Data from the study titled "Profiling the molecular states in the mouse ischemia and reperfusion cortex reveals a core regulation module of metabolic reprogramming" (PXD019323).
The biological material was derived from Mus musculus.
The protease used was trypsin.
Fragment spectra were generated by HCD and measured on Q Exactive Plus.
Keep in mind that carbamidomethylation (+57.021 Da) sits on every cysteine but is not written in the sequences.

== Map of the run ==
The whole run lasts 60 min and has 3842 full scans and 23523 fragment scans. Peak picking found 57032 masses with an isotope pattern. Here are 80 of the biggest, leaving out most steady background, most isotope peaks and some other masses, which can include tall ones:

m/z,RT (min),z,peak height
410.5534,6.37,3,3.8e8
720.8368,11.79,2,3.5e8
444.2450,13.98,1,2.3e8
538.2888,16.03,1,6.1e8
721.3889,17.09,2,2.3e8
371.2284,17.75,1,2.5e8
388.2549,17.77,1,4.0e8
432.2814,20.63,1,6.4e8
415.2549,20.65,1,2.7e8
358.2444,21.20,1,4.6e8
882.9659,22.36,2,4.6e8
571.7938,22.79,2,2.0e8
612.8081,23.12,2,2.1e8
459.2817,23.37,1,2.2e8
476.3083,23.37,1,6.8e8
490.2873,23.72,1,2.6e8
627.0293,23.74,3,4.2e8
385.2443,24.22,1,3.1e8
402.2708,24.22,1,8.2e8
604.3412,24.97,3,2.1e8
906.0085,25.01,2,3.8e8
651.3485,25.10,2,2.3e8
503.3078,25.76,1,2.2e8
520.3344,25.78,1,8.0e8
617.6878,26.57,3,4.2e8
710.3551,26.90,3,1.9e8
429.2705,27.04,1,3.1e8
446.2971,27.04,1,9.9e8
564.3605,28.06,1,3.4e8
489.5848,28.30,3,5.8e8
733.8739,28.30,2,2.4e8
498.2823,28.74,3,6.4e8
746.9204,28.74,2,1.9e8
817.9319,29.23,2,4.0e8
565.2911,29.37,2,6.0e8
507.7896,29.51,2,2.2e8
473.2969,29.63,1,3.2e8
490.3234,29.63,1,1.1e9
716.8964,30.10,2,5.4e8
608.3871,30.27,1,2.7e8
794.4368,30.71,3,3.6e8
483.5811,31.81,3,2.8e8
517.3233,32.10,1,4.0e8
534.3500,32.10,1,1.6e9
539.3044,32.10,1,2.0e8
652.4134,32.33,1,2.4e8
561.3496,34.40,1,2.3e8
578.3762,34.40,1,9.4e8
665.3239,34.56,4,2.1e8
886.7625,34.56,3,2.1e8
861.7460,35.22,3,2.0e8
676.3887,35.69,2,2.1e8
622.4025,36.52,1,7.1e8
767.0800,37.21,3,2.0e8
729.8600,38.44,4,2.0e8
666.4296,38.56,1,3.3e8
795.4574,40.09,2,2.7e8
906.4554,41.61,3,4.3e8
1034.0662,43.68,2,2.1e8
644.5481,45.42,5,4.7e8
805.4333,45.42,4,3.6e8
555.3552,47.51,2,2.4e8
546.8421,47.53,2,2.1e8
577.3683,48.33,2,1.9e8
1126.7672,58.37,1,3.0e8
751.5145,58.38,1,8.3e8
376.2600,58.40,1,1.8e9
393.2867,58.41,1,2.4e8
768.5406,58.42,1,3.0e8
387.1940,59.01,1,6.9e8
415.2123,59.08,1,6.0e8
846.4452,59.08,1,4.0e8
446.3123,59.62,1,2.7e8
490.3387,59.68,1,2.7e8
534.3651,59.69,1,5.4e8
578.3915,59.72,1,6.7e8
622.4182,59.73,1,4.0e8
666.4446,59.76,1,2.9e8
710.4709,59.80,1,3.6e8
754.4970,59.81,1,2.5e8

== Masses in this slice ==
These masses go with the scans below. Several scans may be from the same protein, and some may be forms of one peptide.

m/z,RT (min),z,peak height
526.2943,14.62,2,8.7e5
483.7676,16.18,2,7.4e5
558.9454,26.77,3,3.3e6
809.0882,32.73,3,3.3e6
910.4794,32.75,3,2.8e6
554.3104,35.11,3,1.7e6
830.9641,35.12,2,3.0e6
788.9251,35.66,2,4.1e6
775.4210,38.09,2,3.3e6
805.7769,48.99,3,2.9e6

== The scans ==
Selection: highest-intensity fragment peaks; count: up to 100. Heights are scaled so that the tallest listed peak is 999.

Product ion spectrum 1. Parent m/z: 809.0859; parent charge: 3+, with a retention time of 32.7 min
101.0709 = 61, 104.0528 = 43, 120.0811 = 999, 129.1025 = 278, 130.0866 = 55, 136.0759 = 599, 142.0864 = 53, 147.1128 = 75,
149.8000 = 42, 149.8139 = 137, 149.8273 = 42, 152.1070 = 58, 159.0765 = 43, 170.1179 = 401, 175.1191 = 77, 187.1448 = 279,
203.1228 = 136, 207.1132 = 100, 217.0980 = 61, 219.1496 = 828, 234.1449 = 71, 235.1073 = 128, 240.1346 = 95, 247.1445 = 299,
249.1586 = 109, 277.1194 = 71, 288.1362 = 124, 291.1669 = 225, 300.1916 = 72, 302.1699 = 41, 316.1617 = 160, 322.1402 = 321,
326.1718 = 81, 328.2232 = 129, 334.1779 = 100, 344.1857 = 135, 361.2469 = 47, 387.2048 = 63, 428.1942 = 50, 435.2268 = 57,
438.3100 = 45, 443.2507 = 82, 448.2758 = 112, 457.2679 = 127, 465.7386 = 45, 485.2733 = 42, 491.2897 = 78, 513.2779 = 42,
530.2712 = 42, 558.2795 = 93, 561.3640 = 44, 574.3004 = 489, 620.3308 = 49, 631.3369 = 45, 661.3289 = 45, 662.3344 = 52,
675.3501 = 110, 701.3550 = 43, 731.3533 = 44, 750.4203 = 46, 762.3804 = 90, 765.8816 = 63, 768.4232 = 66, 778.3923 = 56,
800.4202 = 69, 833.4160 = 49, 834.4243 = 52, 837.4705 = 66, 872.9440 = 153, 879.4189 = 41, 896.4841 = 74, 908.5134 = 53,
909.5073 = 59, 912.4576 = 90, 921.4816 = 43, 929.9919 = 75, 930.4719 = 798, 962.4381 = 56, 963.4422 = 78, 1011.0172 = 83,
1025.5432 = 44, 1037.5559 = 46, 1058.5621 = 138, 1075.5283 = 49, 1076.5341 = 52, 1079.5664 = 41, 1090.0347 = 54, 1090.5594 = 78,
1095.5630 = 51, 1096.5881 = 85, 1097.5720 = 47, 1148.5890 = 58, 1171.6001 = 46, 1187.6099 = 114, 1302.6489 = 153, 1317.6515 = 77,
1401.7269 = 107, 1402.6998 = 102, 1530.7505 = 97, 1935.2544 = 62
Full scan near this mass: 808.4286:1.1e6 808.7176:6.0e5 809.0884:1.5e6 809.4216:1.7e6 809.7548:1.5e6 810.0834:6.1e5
Peak labels:
147.1128 → y1 +K
234.1449 → y2 +S
291.1669 → y3 +G
574.3004 → y5 +PW
675.3501 → y6 +T
762.3804 → y7 +S
833.4160 → y8 +A
930.4719 → y9 +P
465.7386 → y9^2
1058.5621 → y10 +K
1187.6099 → y11 +E
1302.6489 → y12 +D
701.3550 → y13^2 +V
1530.7505 → y14 +E
765.8816 → y14^2
872.9440 → y15^2 +K(hib)
1011.0172 → y17^2 +YI
247.1445 → b2 +VF
334.1779 → b3 +S
129.1025 → y1-H2O
130.0866 → y1-NH3
912.4576 → y9-H2O
387.2048 → b4-H2O
219.1496 → a2
159.0765 → internal SA
207.1132 → internal FS-CO
217.0980 → internal FS-H2O
235.1073 → internal FS
322.1402 → internal SAY
326.1718 → internal K(hib)E-H2O
328.2232 → internal IK(hib)
344.1857 → internal K(hib)E
428.1942 → internal PWGS
435.2268 → internal SAYI
443.2507 → internal K(hib)EV
457.2679 → internal IK(hib)E
491.2897 → internal YIK(hib)
558.2795 → internal K(hib)EVD
620.3308 → internal YIK(hib)E
120.0811 → imm. F
136.0759 → imm. Y
834.4243 → y8 iso1
Sequence: VFSAYIK(hib)EVDEKPASTPWGSK
Reliability: fairly confident
From: Actin-related protein 2/3 complex subunit 1A (Arpc1a, Q9R0Q6)

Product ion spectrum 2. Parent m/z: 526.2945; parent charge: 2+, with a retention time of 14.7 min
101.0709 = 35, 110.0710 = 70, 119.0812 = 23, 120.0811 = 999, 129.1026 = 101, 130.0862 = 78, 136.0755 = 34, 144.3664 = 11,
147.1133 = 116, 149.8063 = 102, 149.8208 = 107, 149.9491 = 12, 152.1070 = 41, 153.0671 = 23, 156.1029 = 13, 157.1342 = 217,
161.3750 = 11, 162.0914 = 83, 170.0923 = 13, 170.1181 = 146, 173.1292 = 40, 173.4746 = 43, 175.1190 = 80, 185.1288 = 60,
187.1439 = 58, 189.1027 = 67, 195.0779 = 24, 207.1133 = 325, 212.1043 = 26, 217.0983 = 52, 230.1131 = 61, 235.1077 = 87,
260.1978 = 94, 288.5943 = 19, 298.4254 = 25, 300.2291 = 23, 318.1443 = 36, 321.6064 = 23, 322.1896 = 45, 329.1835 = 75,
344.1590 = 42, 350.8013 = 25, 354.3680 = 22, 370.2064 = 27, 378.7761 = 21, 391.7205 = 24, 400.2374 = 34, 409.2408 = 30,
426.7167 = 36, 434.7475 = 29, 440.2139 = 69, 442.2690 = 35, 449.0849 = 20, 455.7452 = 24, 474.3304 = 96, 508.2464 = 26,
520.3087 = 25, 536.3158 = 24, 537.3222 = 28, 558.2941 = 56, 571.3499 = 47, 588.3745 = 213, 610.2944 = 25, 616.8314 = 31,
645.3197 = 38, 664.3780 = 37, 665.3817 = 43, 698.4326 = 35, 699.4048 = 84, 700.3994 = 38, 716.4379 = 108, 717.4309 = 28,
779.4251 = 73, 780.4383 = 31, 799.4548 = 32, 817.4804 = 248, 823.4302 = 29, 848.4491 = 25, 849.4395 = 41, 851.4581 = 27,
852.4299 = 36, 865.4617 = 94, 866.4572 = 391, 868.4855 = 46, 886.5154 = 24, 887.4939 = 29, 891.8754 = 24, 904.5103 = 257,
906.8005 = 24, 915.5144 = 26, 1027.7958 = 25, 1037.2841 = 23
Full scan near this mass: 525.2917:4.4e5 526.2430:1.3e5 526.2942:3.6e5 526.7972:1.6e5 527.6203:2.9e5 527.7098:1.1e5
Peak labels:
147.1133 → y1 +K
260.1978 → y2 +L
474.3304 → y3 +K(hib)
588.3745 → y4 +N
716.4379 → y5 +Q
817.4804 → y6 +T
409.2408 → y6^2
904.5103 → y7 +S
235.1077 → b2 +FS
129.1026 → y1-H2O
130.0862 → y1-NH3
571.3499 → y4-NH3
699.4048 → y5-NH3
400.2374 → y6-H2O^2
887.4939 → y7-NH3
217.0983 → b2-H2O
318.1443 → b3-H2O
207.1133 → a2
212.1043 → internal TQ-H2O
230.1131 → internal TQ
329.1835 → internal NK(hib)
344.1590 → internal TQN
442.2690 → internal NK(hib)L
558.2941 → internal TQNK(hib)
101.0709 → imm. Q
120.0811 → imm. F
Sequence: FSTQNK(hib)LK
Reliability: fairly confident
From: Serine--tRNA ligase, cytoplasmic (Sars1, Q8C483)

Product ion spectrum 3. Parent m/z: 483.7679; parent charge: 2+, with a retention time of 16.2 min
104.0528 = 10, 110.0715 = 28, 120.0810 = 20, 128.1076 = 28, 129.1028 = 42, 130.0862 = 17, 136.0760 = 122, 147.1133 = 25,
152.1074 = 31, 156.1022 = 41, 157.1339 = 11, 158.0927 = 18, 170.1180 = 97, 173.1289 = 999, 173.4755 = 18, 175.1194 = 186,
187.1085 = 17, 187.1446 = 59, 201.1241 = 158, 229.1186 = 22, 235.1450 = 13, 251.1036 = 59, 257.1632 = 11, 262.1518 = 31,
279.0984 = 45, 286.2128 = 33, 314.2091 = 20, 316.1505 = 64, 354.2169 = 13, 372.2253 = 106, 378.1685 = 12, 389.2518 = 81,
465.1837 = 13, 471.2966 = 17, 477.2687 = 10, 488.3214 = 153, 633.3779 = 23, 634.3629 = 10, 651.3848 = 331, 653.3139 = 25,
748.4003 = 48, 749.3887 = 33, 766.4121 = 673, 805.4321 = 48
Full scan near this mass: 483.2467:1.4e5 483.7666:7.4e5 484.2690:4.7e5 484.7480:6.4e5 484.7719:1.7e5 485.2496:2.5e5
Peak labels:
175.1194 → y1 +R
389.2518 → y2 +K(hib)
488.3214 → y3 +V
651.3848 → y4 +Y
766.4121 → y5 +D
201.1241 → b2 +SL
316.1505 → b3 +D
158.0927 → y1-NH3
372.2253 → y2-NH3
471.2966 → y3-NH3
633.3779 → y4-H2O
634.3629 → y4-NH3
748.4003 → y5-H2O
749.3887 → y5-NH3
173.1289 → a2
229.1186 → internal LD
251.1036 → internal DY-CO
279.0984 → internal DY
286.2128 → internal VK(hib)-CO
314.2091 → internal VK(hib)
378.1685 → internal DYV
477.2687 → internal YVK(hib)
136.0760 → imm. Y
Sequence: SLDYVK(hib)R
Reliability: fairly confident
From: LanC-like protein 2 (Lancl2, Q9JJK2)

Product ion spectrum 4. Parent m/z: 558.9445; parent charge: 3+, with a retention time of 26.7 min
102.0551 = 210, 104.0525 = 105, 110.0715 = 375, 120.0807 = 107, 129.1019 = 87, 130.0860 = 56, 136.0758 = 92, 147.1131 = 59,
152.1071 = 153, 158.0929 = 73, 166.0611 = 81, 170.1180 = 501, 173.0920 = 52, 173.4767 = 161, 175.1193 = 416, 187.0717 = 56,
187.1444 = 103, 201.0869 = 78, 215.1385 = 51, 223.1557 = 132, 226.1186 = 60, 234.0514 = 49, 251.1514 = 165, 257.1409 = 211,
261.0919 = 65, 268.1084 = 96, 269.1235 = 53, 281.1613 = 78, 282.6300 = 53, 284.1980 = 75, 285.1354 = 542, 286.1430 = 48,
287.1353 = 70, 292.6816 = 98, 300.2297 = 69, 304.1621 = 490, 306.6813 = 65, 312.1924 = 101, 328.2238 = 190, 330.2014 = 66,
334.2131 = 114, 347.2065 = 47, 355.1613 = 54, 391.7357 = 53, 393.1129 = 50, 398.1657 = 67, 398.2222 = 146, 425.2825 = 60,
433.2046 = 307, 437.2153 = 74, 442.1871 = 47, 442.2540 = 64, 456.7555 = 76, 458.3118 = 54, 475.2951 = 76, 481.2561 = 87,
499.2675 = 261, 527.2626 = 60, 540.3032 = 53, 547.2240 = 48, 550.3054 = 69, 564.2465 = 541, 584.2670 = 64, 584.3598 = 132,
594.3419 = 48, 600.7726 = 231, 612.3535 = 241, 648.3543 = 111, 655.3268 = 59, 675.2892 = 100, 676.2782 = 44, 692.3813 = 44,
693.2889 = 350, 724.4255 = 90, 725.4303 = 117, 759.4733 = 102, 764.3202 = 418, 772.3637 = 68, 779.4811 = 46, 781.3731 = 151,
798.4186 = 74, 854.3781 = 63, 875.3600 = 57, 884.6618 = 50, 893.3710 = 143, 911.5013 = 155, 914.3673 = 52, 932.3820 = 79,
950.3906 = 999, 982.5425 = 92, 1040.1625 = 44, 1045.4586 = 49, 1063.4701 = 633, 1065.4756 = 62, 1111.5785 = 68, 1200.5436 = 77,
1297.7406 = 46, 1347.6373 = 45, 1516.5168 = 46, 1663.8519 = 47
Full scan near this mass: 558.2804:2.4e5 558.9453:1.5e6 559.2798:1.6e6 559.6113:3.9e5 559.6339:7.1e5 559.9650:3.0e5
Peak labels:
175.1193 → y1 +R
304.1621 → y2 +E
433.2046 → y3 +E
564.2465 → y4 +M
282.6300 → y4^2
693.2889 → y5 +E
764.3202 → y6 +A
893.3710 → y7 +E
950.3906 → y8 +G
1063.4701 → y9 +L
1200.5436 → y10 +H
600.7726 → y10^2
781.3731 → y12^2 +K(hib)F
328.2238 → b2 +LK(hib)
475.2951 → b3 +F
612.3535 → b4 +H
306.6813 → b4^2
725.4303 → b5 +L
391.7357 → b6^2 +G
911.5013 → b7 +E
982.5425 → b8 +A
1111.5785 → b9 +E
158.0929 → y1-NH3
287.1353 → y2-NH3
547.2240 → y4-NH3
675.2892 → y5-H2O
875.3600 → y7-H2O
932.3820 → y8-H2O
1045.4586 → y9-H2O
772.3637 → y12-H2O^2
594.3419 → b4-H2O
300.2297 → a2
584.3598 → a4
173.0920 → internal EA-CO
187.0717 → internal GE
201.0869 → internal EA
223.1557 → internal HL-CO
251.1514 → internal HL
257.1409 → internal FH-CO
261.0919 → internal EM
285.1354 → internal FH
398.2222 → internal FHL
437.2153 → internal HLGE
499.2675 → internal K(hib)FH
102.0551 → imm. E
104.0525 → imm. M
110.0715 → imm. H
120.0807 → imm. F
Sequence: LK(hib)FHLGEAEMEER
Reliability: fairly confident
From: LanC-like protein 2 (Lancl2, Q9JJK2)

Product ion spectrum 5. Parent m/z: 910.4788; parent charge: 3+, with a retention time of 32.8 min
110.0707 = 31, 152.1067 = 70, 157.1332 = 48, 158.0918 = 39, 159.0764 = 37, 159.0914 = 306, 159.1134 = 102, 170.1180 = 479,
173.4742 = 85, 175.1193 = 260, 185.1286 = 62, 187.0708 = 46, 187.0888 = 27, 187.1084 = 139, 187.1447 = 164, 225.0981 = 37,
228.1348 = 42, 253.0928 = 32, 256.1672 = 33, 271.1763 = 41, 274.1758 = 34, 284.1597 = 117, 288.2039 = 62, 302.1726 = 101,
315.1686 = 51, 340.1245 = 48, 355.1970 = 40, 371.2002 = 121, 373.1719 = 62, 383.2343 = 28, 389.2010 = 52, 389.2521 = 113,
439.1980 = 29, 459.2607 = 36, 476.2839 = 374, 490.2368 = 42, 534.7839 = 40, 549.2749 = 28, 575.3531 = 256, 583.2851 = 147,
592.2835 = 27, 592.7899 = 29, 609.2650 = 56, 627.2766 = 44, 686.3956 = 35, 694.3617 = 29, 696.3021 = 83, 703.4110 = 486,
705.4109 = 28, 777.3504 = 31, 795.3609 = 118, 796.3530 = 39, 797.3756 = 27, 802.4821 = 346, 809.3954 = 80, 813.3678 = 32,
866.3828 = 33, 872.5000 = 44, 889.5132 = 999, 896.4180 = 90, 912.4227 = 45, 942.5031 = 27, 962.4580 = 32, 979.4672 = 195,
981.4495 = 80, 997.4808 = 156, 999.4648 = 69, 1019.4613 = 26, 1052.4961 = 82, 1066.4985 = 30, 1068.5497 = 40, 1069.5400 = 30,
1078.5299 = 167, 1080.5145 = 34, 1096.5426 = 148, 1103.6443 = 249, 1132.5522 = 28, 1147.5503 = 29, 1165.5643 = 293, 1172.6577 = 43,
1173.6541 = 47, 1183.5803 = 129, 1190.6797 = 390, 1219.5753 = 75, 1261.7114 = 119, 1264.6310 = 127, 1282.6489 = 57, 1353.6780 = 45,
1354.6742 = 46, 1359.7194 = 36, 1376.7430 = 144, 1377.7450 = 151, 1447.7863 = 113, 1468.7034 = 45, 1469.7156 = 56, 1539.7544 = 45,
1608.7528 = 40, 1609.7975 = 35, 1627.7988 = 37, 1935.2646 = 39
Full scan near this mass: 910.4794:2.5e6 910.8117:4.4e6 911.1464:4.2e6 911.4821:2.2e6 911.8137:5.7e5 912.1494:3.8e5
Peak labels:
175.1193 → y1 +R
288.2039 → y2 +L
389.2521 → y3 +T
476.2839 → y4 +S
575.3531 → y5 +V
703.4110 → y6 +Q
802.4821 → y7 +V
889.5132 → y8 +S
1103.6443 → y9 +K(hib)
1190.6797 → y10 +S
1261.7114 → y11 +A
1376.7430 → y12 +D
1447.7863 → y13 +A
185.1286 → b2 +LA
694.3617 → b6
809.3954 → b7 +D
896.4180 → b8 +S
997.4808 → b9 +T
1096.5426 → b10 +V
1183.5803 → b11 +S
592.2835 → b11^2
1282.6489 → b12 +V
1353.6780 → b13 +A
1468.7034 → b14 +D
1539.7544 → b15 +A
158.0918 → y1-NH3
271.1763 → y2-NH3
459.2607 → y4-NH3
1172.6577 → y10-H2O
1173.6541 → y10-NH3
1359.7194 → y12-NH3
979.4672 → b9-H2O
490.2368 → b9-H2O^2
1078.5299 → b10-H2O
1165.5643 → b11-H2O
583.2851 → b11-H2O^2
1264.6310 → b12-H2O
1608.7528 → b16-H2O
1069.5400 → b20-NH3^2
157.1332 → a2
1068.5497 → a10
159.0764 → internal AS
159.1134 → internal VS-CO
187.0708 → internal AD
187.1084 → internal VS
225.0981 → internal SH
228.1348 → internal VQ
253.0928 → internal HD
274.1758 → internal SK(hib)-CO
284.1597 → internal SK(hib)-H2O
302.1726 → internal SK(hib)
315.1686 → internal SVQ
340.1245 → internal SHD
373.1719 → internal SVAD
389.2010 → internal SK(hib)S
439.1980 → internal VSHD
110.0707 → imm. H
159.0914 → imm. W
592.7899 → b11^2 iso1
1354.6742 → b13 iso1
1377.7450 → y12 iso1
1469.7156 → b14 iso1
Sequence: LAWVSHDSTVSVADASK(hib)SVQVSTLR
Reliability: fairly confident
From: Actin-related protein 2/3 complex subunit 1A (Arpc1a, Q9R0Q6)

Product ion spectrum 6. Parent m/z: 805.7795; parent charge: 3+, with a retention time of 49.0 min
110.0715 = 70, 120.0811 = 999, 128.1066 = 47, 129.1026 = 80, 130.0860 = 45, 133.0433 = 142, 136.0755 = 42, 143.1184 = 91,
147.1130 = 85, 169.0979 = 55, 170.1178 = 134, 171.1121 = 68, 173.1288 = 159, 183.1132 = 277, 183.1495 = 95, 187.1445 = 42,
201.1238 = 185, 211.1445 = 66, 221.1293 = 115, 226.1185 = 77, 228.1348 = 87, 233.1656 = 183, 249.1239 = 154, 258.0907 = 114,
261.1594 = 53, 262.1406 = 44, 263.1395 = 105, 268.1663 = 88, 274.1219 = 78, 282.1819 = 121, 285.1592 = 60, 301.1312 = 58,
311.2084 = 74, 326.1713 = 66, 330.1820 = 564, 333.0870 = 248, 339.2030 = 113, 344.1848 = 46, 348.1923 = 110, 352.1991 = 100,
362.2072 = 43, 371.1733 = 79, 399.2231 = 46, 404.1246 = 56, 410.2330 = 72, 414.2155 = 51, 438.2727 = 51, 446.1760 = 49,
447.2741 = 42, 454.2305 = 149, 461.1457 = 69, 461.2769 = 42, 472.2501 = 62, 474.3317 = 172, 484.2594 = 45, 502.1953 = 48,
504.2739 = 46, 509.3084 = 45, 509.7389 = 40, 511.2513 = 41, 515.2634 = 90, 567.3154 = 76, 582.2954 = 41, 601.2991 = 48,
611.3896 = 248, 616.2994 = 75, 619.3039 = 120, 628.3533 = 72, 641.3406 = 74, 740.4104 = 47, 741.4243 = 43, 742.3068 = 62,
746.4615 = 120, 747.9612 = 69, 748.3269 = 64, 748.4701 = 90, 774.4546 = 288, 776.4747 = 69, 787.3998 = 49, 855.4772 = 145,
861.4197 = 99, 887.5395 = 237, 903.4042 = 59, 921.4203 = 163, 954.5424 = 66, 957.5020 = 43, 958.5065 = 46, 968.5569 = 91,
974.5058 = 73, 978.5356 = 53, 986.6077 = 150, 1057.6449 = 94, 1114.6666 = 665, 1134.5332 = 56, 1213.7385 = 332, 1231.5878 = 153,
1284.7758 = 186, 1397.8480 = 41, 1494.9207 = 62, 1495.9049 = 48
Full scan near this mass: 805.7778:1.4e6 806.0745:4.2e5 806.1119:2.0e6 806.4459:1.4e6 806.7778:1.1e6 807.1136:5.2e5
Peak labels:
147.1130 → y1 +K
474.3317 → y3 +K(hib)L
611.3896 → y4 +H
774.4546 → y5 +Y
887.5395 → y6 +I
986.6077 → y7 +V
1057.6449 → y8 +A
1114.6666 → y9 +G
1213.7385 → y10 +V
1284.7758 → y11 +A
1397.8480 → y12 +L
1494.9207 → y13 +P
747.9612 → y13^2
776.4747 → y14^2 +G
201.1238 → b2 +VT
348.1923 → b3 +F
461.2769 → b4 +L
921.4203 → b9
129.1026 → y1-H2O
130.0860 → y1-NH3
183.1132 → b2-H2O
330.1820 → b3-H2O
903.4042 → b9-H2O
173.1288 → a2
143.1184 → internal AV-CO
171.1121 → internal AV
183.1495 → internal PL-CO
211.1445 → internal PL
221.1293 → internal TF-CO
226.1185 → internal AGP
228.1348 → internal AVG
233.1656 → internal FL-CO
249.1239 → internal TF
261.1594 → internal FL
268.1663 → internal GPL
274.1219 → internal LC
282.1819 → internal PLA
301.1312 → internal YH
333.0870 → internal CGD
339.2030 → internal AGPL
352.1991 → internal HK(hib)
362.2072 → internal TFL
404.1246 → internal CGDA
414.2155 → internal IYH
438.2727 → internal PLAVG
446.1760 → internal LCGD
509.3084 → internal PLAVGA
515.2634 → internal YHK(hib)
110.0715 → imm. H
120.0811 → imm. F
133.0433 → imm. C(cam)
136.0755 → imm. Y
Sequence: VTFLCGDAGPLAVGAVIYHK(hib)LK
Reliability: fairly confident
From: LanC-like protein 2 (Lancl2, Q9JJK2)

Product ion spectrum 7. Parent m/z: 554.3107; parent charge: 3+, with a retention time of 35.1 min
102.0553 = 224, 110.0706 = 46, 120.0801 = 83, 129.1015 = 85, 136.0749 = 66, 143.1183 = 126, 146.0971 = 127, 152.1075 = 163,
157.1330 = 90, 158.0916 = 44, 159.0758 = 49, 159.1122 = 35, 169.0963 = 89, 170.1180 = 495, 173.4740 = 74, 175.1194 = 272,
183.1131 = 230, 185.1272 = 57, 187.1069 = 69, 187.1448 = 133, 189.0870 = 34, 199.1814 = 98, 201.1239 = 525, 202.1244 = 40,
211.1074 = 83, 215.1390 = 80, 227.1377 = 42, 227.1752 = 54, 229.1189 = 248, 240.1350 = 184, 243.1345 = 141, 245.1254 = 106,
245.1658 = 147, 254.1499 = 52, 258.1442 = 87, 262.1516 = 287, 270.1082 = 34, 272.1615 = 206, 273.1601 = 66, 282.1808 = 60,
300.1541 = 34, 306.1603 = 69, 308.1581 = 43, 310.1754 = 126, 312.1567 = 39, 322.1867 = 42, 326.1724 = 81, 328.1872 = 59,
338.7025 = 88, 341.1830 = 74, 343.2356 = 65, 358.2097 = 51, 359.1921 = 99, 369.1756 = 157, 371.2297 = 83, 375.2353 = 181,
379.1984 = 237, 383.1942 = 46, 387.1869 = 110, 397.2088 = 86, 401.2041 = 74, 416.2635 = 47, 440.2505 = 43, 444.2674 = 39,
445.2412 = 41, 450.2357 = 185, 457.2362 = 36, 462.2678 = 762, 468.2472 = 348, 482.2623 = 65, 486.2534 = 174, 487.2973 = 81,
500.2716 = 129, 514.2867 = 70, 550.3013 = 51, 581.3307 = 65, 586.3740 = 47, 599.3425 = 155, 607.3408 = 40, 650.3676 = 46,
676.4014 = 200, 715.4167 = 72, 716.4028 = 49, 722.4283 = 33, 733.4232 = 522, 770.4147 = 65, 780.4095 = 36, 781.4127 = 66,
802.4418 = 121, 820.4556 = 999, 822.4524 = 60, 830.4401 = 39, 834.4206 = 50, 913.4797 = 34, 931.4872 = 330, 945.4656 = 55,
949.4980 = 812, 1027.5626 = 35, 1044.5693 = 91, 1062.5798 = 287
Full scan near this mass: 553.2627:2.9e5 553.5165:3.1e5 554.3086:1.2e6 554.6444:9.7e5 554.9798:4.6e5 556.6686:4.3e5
Peak labels:
175.1194 → y1 +R
262.1516 → y2 +S
375.2353 → y3 +L
462.2678 → y4 +S
676.4014 → y5 +K(hib)
338.7025 → y5^2
733.4232 → y6 +G
820.4556 → y7 +S
949.4980 → y8 +E
1062.5798 → y9 +I
229.1189 → b2 +EV
328.1872 → b3 +V
486.2534 → b5 +SA
599.3425 → b6 +I
158.0916 → y1-NH3
245.1254 → y2-NH3
358.2097 → y3-NH3
445.2412 → y4-NH3
715.4167 → y6-H2O
716.4028 → y6-NH3
802.4418 → y7-H2O
931.4872 → y8-H2O
1044.5693 → y9-H2O
211.1074 → b2-H2O
310.1754 → b3-H2O
397.2088 → b4-H2O
468.2472 → b5-H2O
581.3307 → b6-H2O
102.0553 → a1
201.1239 → a2
157.1330 → internal AI-CO
159.0758 → internal SA
159.1122 → internal VS-CO
169.0963 → internal VS-H2O
185.1272 → internal AI
187.1069 → internal VS
199.1814 → internal II-CO
215.1390 → internal IE-CO
227.1752 → internal II
240.1350 → internal VSA-H2O
243.1345 → internal IE
258.1442 → internal VSA
272.1615 → internal GK(hib)
341.1830 → internal SGK(hib)-H2O
359.1921 → internal SGK(hib)
371.2297 → internal VSAI
387.1869 → internal IESG
Sequence: EVVSAIIESGK(hib)SLSR
Reliability: fairly confident
From: LanC-like protein 2 (Lancl2, Q9JJK2)

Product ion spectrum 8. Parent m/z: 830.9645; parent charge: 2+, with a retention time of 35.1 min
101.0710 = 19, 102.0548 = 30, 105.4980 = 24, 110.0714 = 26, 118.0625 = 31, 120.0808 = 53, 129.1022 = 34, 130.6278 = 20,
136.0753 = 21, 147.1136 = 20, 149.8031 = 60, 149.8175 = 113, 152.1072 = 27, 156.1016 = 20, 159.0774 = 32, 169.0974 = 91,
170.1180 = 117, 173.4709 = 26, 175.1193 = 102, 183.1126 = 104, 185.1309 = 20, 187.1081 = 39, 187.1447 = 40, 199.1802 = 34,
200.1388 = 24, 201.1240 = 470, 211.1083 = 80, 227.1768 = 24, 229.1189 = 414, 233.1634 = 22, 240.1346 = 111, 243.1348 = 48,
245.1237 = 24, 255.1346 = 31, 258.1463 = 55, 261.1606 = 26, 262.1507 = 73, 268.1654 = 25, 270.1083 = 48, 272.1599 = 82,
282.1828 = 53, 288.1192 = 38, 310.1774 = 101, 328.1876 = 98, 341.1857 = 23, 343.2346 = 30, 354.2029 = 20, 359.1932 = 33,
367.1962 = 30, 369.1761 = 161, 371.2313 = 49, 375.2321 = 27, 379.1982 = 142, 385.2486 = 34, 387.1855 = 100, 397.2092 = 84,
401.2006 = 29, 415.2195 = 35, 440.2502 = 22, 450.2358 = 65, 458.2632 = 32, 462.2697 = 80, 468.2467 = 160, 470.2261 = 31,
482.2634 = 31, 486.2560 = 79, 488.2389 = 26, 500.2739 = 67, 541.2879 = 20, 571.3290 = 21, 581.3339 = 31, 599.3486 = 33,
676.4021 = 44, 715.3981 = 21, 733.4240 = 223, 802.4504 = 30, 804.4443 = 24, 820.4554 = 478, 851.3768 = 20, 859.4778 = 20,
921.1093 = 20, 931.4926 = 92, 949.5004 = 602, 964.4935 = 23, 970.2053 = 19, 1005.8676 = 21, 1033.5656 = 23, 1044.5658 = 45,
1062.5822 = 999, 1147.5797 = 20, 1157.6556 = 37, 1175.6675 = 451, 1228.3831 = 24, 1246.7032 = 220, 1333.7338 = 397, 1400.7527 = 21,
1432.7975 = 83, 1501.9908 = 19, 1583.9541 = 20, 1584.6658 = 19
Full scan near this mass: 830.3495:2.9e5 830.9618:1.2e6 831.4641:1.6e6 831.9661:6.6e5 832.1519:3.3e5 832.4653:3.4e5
Same neutral mass as scan 7, in a different charge state and at about the same time. The peaks in common include that scan's y2, y3, y4, y5, y6, y7, y8 and y9.
Peak labels:
175.1193 → y1 +R
262.1507 → y2 +S
375.2321 → y3 +L
462.2697 → y4 +S
676.4021 → y5 +K(hib)
733.4240 → y6 +G
820.4554 → y7 +S
949.5004 → y8 +E
1062.5822 → y9 +I
1175.6675 → y10 +I
1246.7032 → y11 +A
1333.7338 → y12 +S
1432.7975 → y13 +V
229.1189 → b2 +EV
328.1876 → b3 +V
415.2195 → b4 +S
486.2560 → b5 +A
599.3486 → b6 +I
245.1237 → y2-NH3
802.4504 → y7-H2O
931.4926 → y8-H2O
1044.5658 → y9-H2O
1157.6556 → y10-H2O
211.1083 → b2-H2O
310.1774 → b3-H2O
397.2092 → b4-H2O
468.2467 → b5-H2O
581.3339 → b6-H2O
102.0548 → a1
201.1240 → a2
458.2632 → a5
159.0774 → internal SA
169.0974 → internal VS-H2O
185.1309 → internal AI
187.1081 → internal VS
199.1802 → internal II-CO
227.1768 → internal II
240.1346 → internal VSA-H2O
243.1348 → internal IE
258.1463 → internal VSA
272.1599 → internal GK(hib)
341.1857 → internal SGK(hib)-H2O
359.1932 → internal SGK(hib)
371.2313 → internal VSAI
385.2486 → internal SAII
387.1855 → internal IESG
488.2389 → internal ESGK(hib)
Sequence: EVVSAIIESGK(hib)SLSR
Reliability: fairly confident
From: LanC-like protein 2 (Lancl2, Q9JJK2)

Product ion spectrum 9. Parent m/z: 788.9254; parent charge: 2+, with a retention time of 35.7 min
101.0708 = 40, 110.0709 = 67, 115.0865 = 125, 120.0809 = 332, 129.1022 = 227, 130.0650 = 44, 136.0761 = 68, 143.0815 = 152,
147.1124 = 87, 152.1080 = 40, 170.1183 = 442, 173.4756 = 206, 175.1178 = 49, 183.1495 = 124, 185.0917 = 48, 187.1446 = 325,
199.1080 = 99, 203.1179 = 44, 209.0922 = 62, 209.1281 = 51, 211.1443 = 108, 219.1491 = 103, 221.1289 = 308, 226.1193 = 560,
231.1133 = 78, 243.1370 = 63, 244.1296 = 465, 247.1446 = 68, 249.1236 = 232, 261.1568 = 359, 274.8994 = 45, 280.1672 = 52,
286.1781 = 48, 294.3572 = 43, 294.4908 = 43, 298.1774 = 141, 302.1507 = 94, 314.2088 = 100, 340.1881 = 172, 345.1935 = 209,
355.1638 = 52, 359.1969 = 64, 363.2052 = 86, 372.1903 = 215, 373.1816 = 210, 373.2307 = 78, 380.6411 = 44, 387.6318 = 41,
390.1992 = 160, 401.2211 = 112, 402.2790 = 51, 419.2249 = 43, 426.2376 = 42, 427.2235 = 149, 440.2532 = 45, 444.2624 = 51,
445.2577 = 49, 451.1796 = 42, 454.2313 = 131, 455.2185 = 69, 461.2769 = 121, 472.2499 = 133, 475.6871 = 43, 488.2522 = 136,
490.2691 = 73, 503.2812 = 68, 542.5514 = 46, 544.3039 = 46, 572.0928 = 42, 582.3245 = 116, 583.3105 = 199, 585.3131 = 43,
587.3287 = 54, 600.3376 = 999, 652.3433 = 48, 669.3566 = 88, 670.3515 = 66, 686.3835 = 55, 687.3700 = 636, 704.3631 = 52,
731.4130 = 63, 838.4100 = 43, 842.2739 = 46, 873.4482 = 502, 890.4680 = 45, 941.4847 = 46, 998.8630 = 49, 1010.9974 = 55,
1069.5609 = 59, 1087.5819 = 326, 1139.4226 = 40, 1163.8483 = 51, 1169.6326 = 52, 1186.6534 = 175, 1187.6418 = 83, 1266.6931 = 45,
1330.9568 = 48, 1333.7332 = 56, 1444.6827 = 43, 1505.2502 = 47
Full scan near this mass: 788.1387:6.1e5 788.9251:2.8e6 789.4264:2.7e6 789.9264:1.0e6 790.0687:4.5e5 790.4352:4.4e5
Peak labels:
147.1124 → y1 +K
261.1568 → y2 +N
390.1992 → y3 +E
503.2812 → y4 +L
600.3376 → y5 +P
687.3700 → y6 +S
873.4482 → y7 +W
1087.5819 → y8 +K(hib)
1186.6534 → y9 +V
1333.7332 → y10 +F
143.0815 → b2 +AA
244.1296 → b3 +T
490.2691 → b5 +FV
890.4680 → b7 +K(hib)W
1187.6418 → b10 +SPL
129.1022 → y1-H2O
372.1903 → y3-H2O
582.3245 → y5-H2O
583.3105 → y5-NH3
669.3566 → y6-H2O
670.3515 → y6-NH3
1069.5609 → y8-H2O
226.1193 → b3-H2O
472.2499 → b5-H2O
686.3835 → b6-H2O
1169.6326 → b10-H2O
115.0865 → a2
183.1495 → internal PL-CO
185.0917 → internal SP
211.1443 → internal PL
219.1491 → internal FV-CO
221.1289 → internal TF-CO
231.1133 → internal TF-H2O
247.1446 → internal FV
249.1236 → internal TF
280.1672 → internal SPL-H2O
298.1774 → internal SPL
314.2088 → internal VK(hib)
340.1881 → internal PLE
401.2211 → internal K(hib)W
454.2313 → internal PLEN
461.2769 → internal FVK(hib)
488.2522 → internal K(hib)WS
120.0809 → imm. F
Sequence: AATFVK(hib)WSPLENK
Reliability: fairly confident
From: Actin-related protein 2/3 complex subunit 1A (Arpc1a, Q9R0Q6)

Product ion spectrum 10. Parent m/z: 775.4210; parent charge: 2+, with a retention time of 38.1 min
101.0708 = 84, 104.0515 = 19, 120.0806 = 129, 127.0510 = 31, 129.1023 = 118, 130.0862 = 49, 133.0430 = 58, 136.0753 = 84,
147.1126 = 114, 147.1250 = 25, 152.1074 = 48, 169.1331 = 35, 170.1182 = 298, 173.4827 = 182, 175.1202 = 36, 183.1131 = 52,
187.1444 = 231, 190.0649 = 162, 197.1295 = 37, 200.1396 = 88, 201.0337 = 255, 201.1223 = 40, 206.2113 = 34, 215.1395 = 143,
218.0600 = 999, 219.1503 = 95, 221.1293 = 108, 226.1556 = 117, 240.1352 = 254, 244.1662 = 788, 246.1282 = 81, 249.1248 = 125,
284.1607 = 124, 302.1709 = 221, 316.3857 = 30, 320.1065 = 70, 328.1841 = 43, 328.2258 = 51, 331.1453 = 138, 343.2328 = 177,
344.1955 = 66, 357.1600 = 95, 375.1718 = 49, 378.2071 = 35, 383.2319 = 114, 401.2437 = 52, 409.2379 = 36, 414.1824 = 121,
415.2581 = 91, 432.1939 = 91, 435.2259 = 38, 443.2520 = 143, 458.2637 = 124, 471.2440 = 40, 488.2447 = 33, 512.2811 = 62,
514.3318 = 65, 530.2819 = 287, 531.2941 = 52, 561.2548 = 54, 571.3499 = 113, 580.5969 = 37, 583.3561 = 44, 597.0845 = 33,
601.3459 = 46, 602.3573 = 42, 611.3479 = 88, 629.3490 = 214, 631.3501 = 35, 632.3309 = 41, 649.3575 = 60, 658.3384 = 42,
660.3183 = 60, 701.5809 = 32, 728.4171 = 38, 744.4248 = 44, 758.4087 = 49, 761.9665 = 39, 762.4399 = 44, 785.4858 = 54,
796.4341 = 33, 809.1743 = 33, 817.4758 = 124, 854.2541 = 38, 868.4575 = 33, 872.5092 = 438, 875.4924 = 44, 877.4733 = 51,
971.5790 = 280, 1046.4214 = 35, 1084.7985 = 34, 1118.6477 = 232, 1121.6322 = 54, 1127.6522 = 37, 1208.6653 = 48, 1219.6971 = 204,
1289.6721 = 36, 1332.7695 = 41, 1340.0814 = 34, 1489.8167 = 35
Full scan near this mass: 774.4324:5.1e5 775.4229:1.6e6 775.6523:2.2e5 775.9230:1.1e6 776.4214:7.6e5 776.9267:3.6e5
Peak labels:
147.1126 → y1 +K
244.1662 → y2 +P
343.2328 → y3 +V
458.2637 → y4 +D
571.3499 → y5 +L
785.4858 → y6 +K(hib)
872.5092 → y7 +S
971.5790 → y8 +V
1118.6477 → y9 +F
1219.6971 → y10 +T
1332.7695 → y11 +L
218.0600 → b2 +GC
331.1453 → b3 +L
432.1939 → b4 +T
129.1023 → y1-H2O
130.0862 → y1-NH3
226.1556 → y2-H2O
601.3459 → y10-H2O^2
414.1824 → b4-H2O
561.2548 → b5-H2O
660.3183 → b6-H2O
190.0649 → a2
169.1331 → internal VP-CO
187.1444 → internal LT-CO
197.1295 → internal VP
215.1395 → internal LT
221.1293 → internal TF-CO
249.1248 → internal TF
284.1607 → internal SK(hib)-H2O
302.1709 → internal SK(hib)
328.2258 → internal K(hib)L
357.1600 → internal CLT-H2O
375.1718 → internal CLT
383.2319 → internal VSK(hib)-H2O
401.2437 → internal VSK(hib)
415.2581 → internal SK(hib)L
435.2259 → internal TFVS
443.2520 → internal K(hib)LD
530.2819 → internal SK(hib)LD
120.0806 → imm. F
133.0430 → imm. C(cam)
Sequence: GCLTFVSK(hib)LDVPK
Reliability: fairly confident
From: Actin-related protein 2/3 complex subunit 1A (Arpc1a, Q9R0Q6)

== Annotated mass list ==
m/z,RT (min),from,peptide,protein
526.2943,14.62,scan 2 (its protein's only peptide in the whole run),FSTQNK(hib)LK,Sars1 (rests on one peptide)
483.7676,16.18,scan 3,SLDYVK(hib)R,Lancl2
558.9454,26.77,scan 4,LK(hib)FHLGEAEMEER,Lancl2
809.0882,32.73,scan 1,VFSAYIK(hib)EVDEKPASTPWGSK,Arpc1a
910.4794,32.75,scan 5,LAWVSHDSTVSVADASK(hib)SVQVSTLR,Arpc1a
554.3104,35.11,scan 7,EVVSAIIESGK(hib)SLSR,Lancl2
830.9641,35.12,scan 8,EVVSAIIESGK(hib)SLSR,Lancl2
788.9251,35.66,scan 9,AATFVK(hib)WSPLENK,Arpc1a
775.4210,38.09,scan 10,GCLTFVSK(hib)LDVPK,Arpc1a
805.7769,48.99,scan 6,VTFLCGDAGPLAVGAVIYHK(hib)LK,Lancl2

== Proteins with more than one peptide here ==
- Scans 1, 5, 9 and 10: 4 peptides of Actin-related protein 2/3 complex subunit 1A (Arpc1a, Q9R0Q6). These scans cover residues 98-110, 168-188, 219-243 and 278-290 of its 370 residues.
- Scans 3, 4, 6, 7 and 8: 4 peptides of LanC-like protein 2 (Lancl2, Q9JJK2). These scans cover residues 9-21, 129-135, 145-166 and 226-240 of its 450 residues.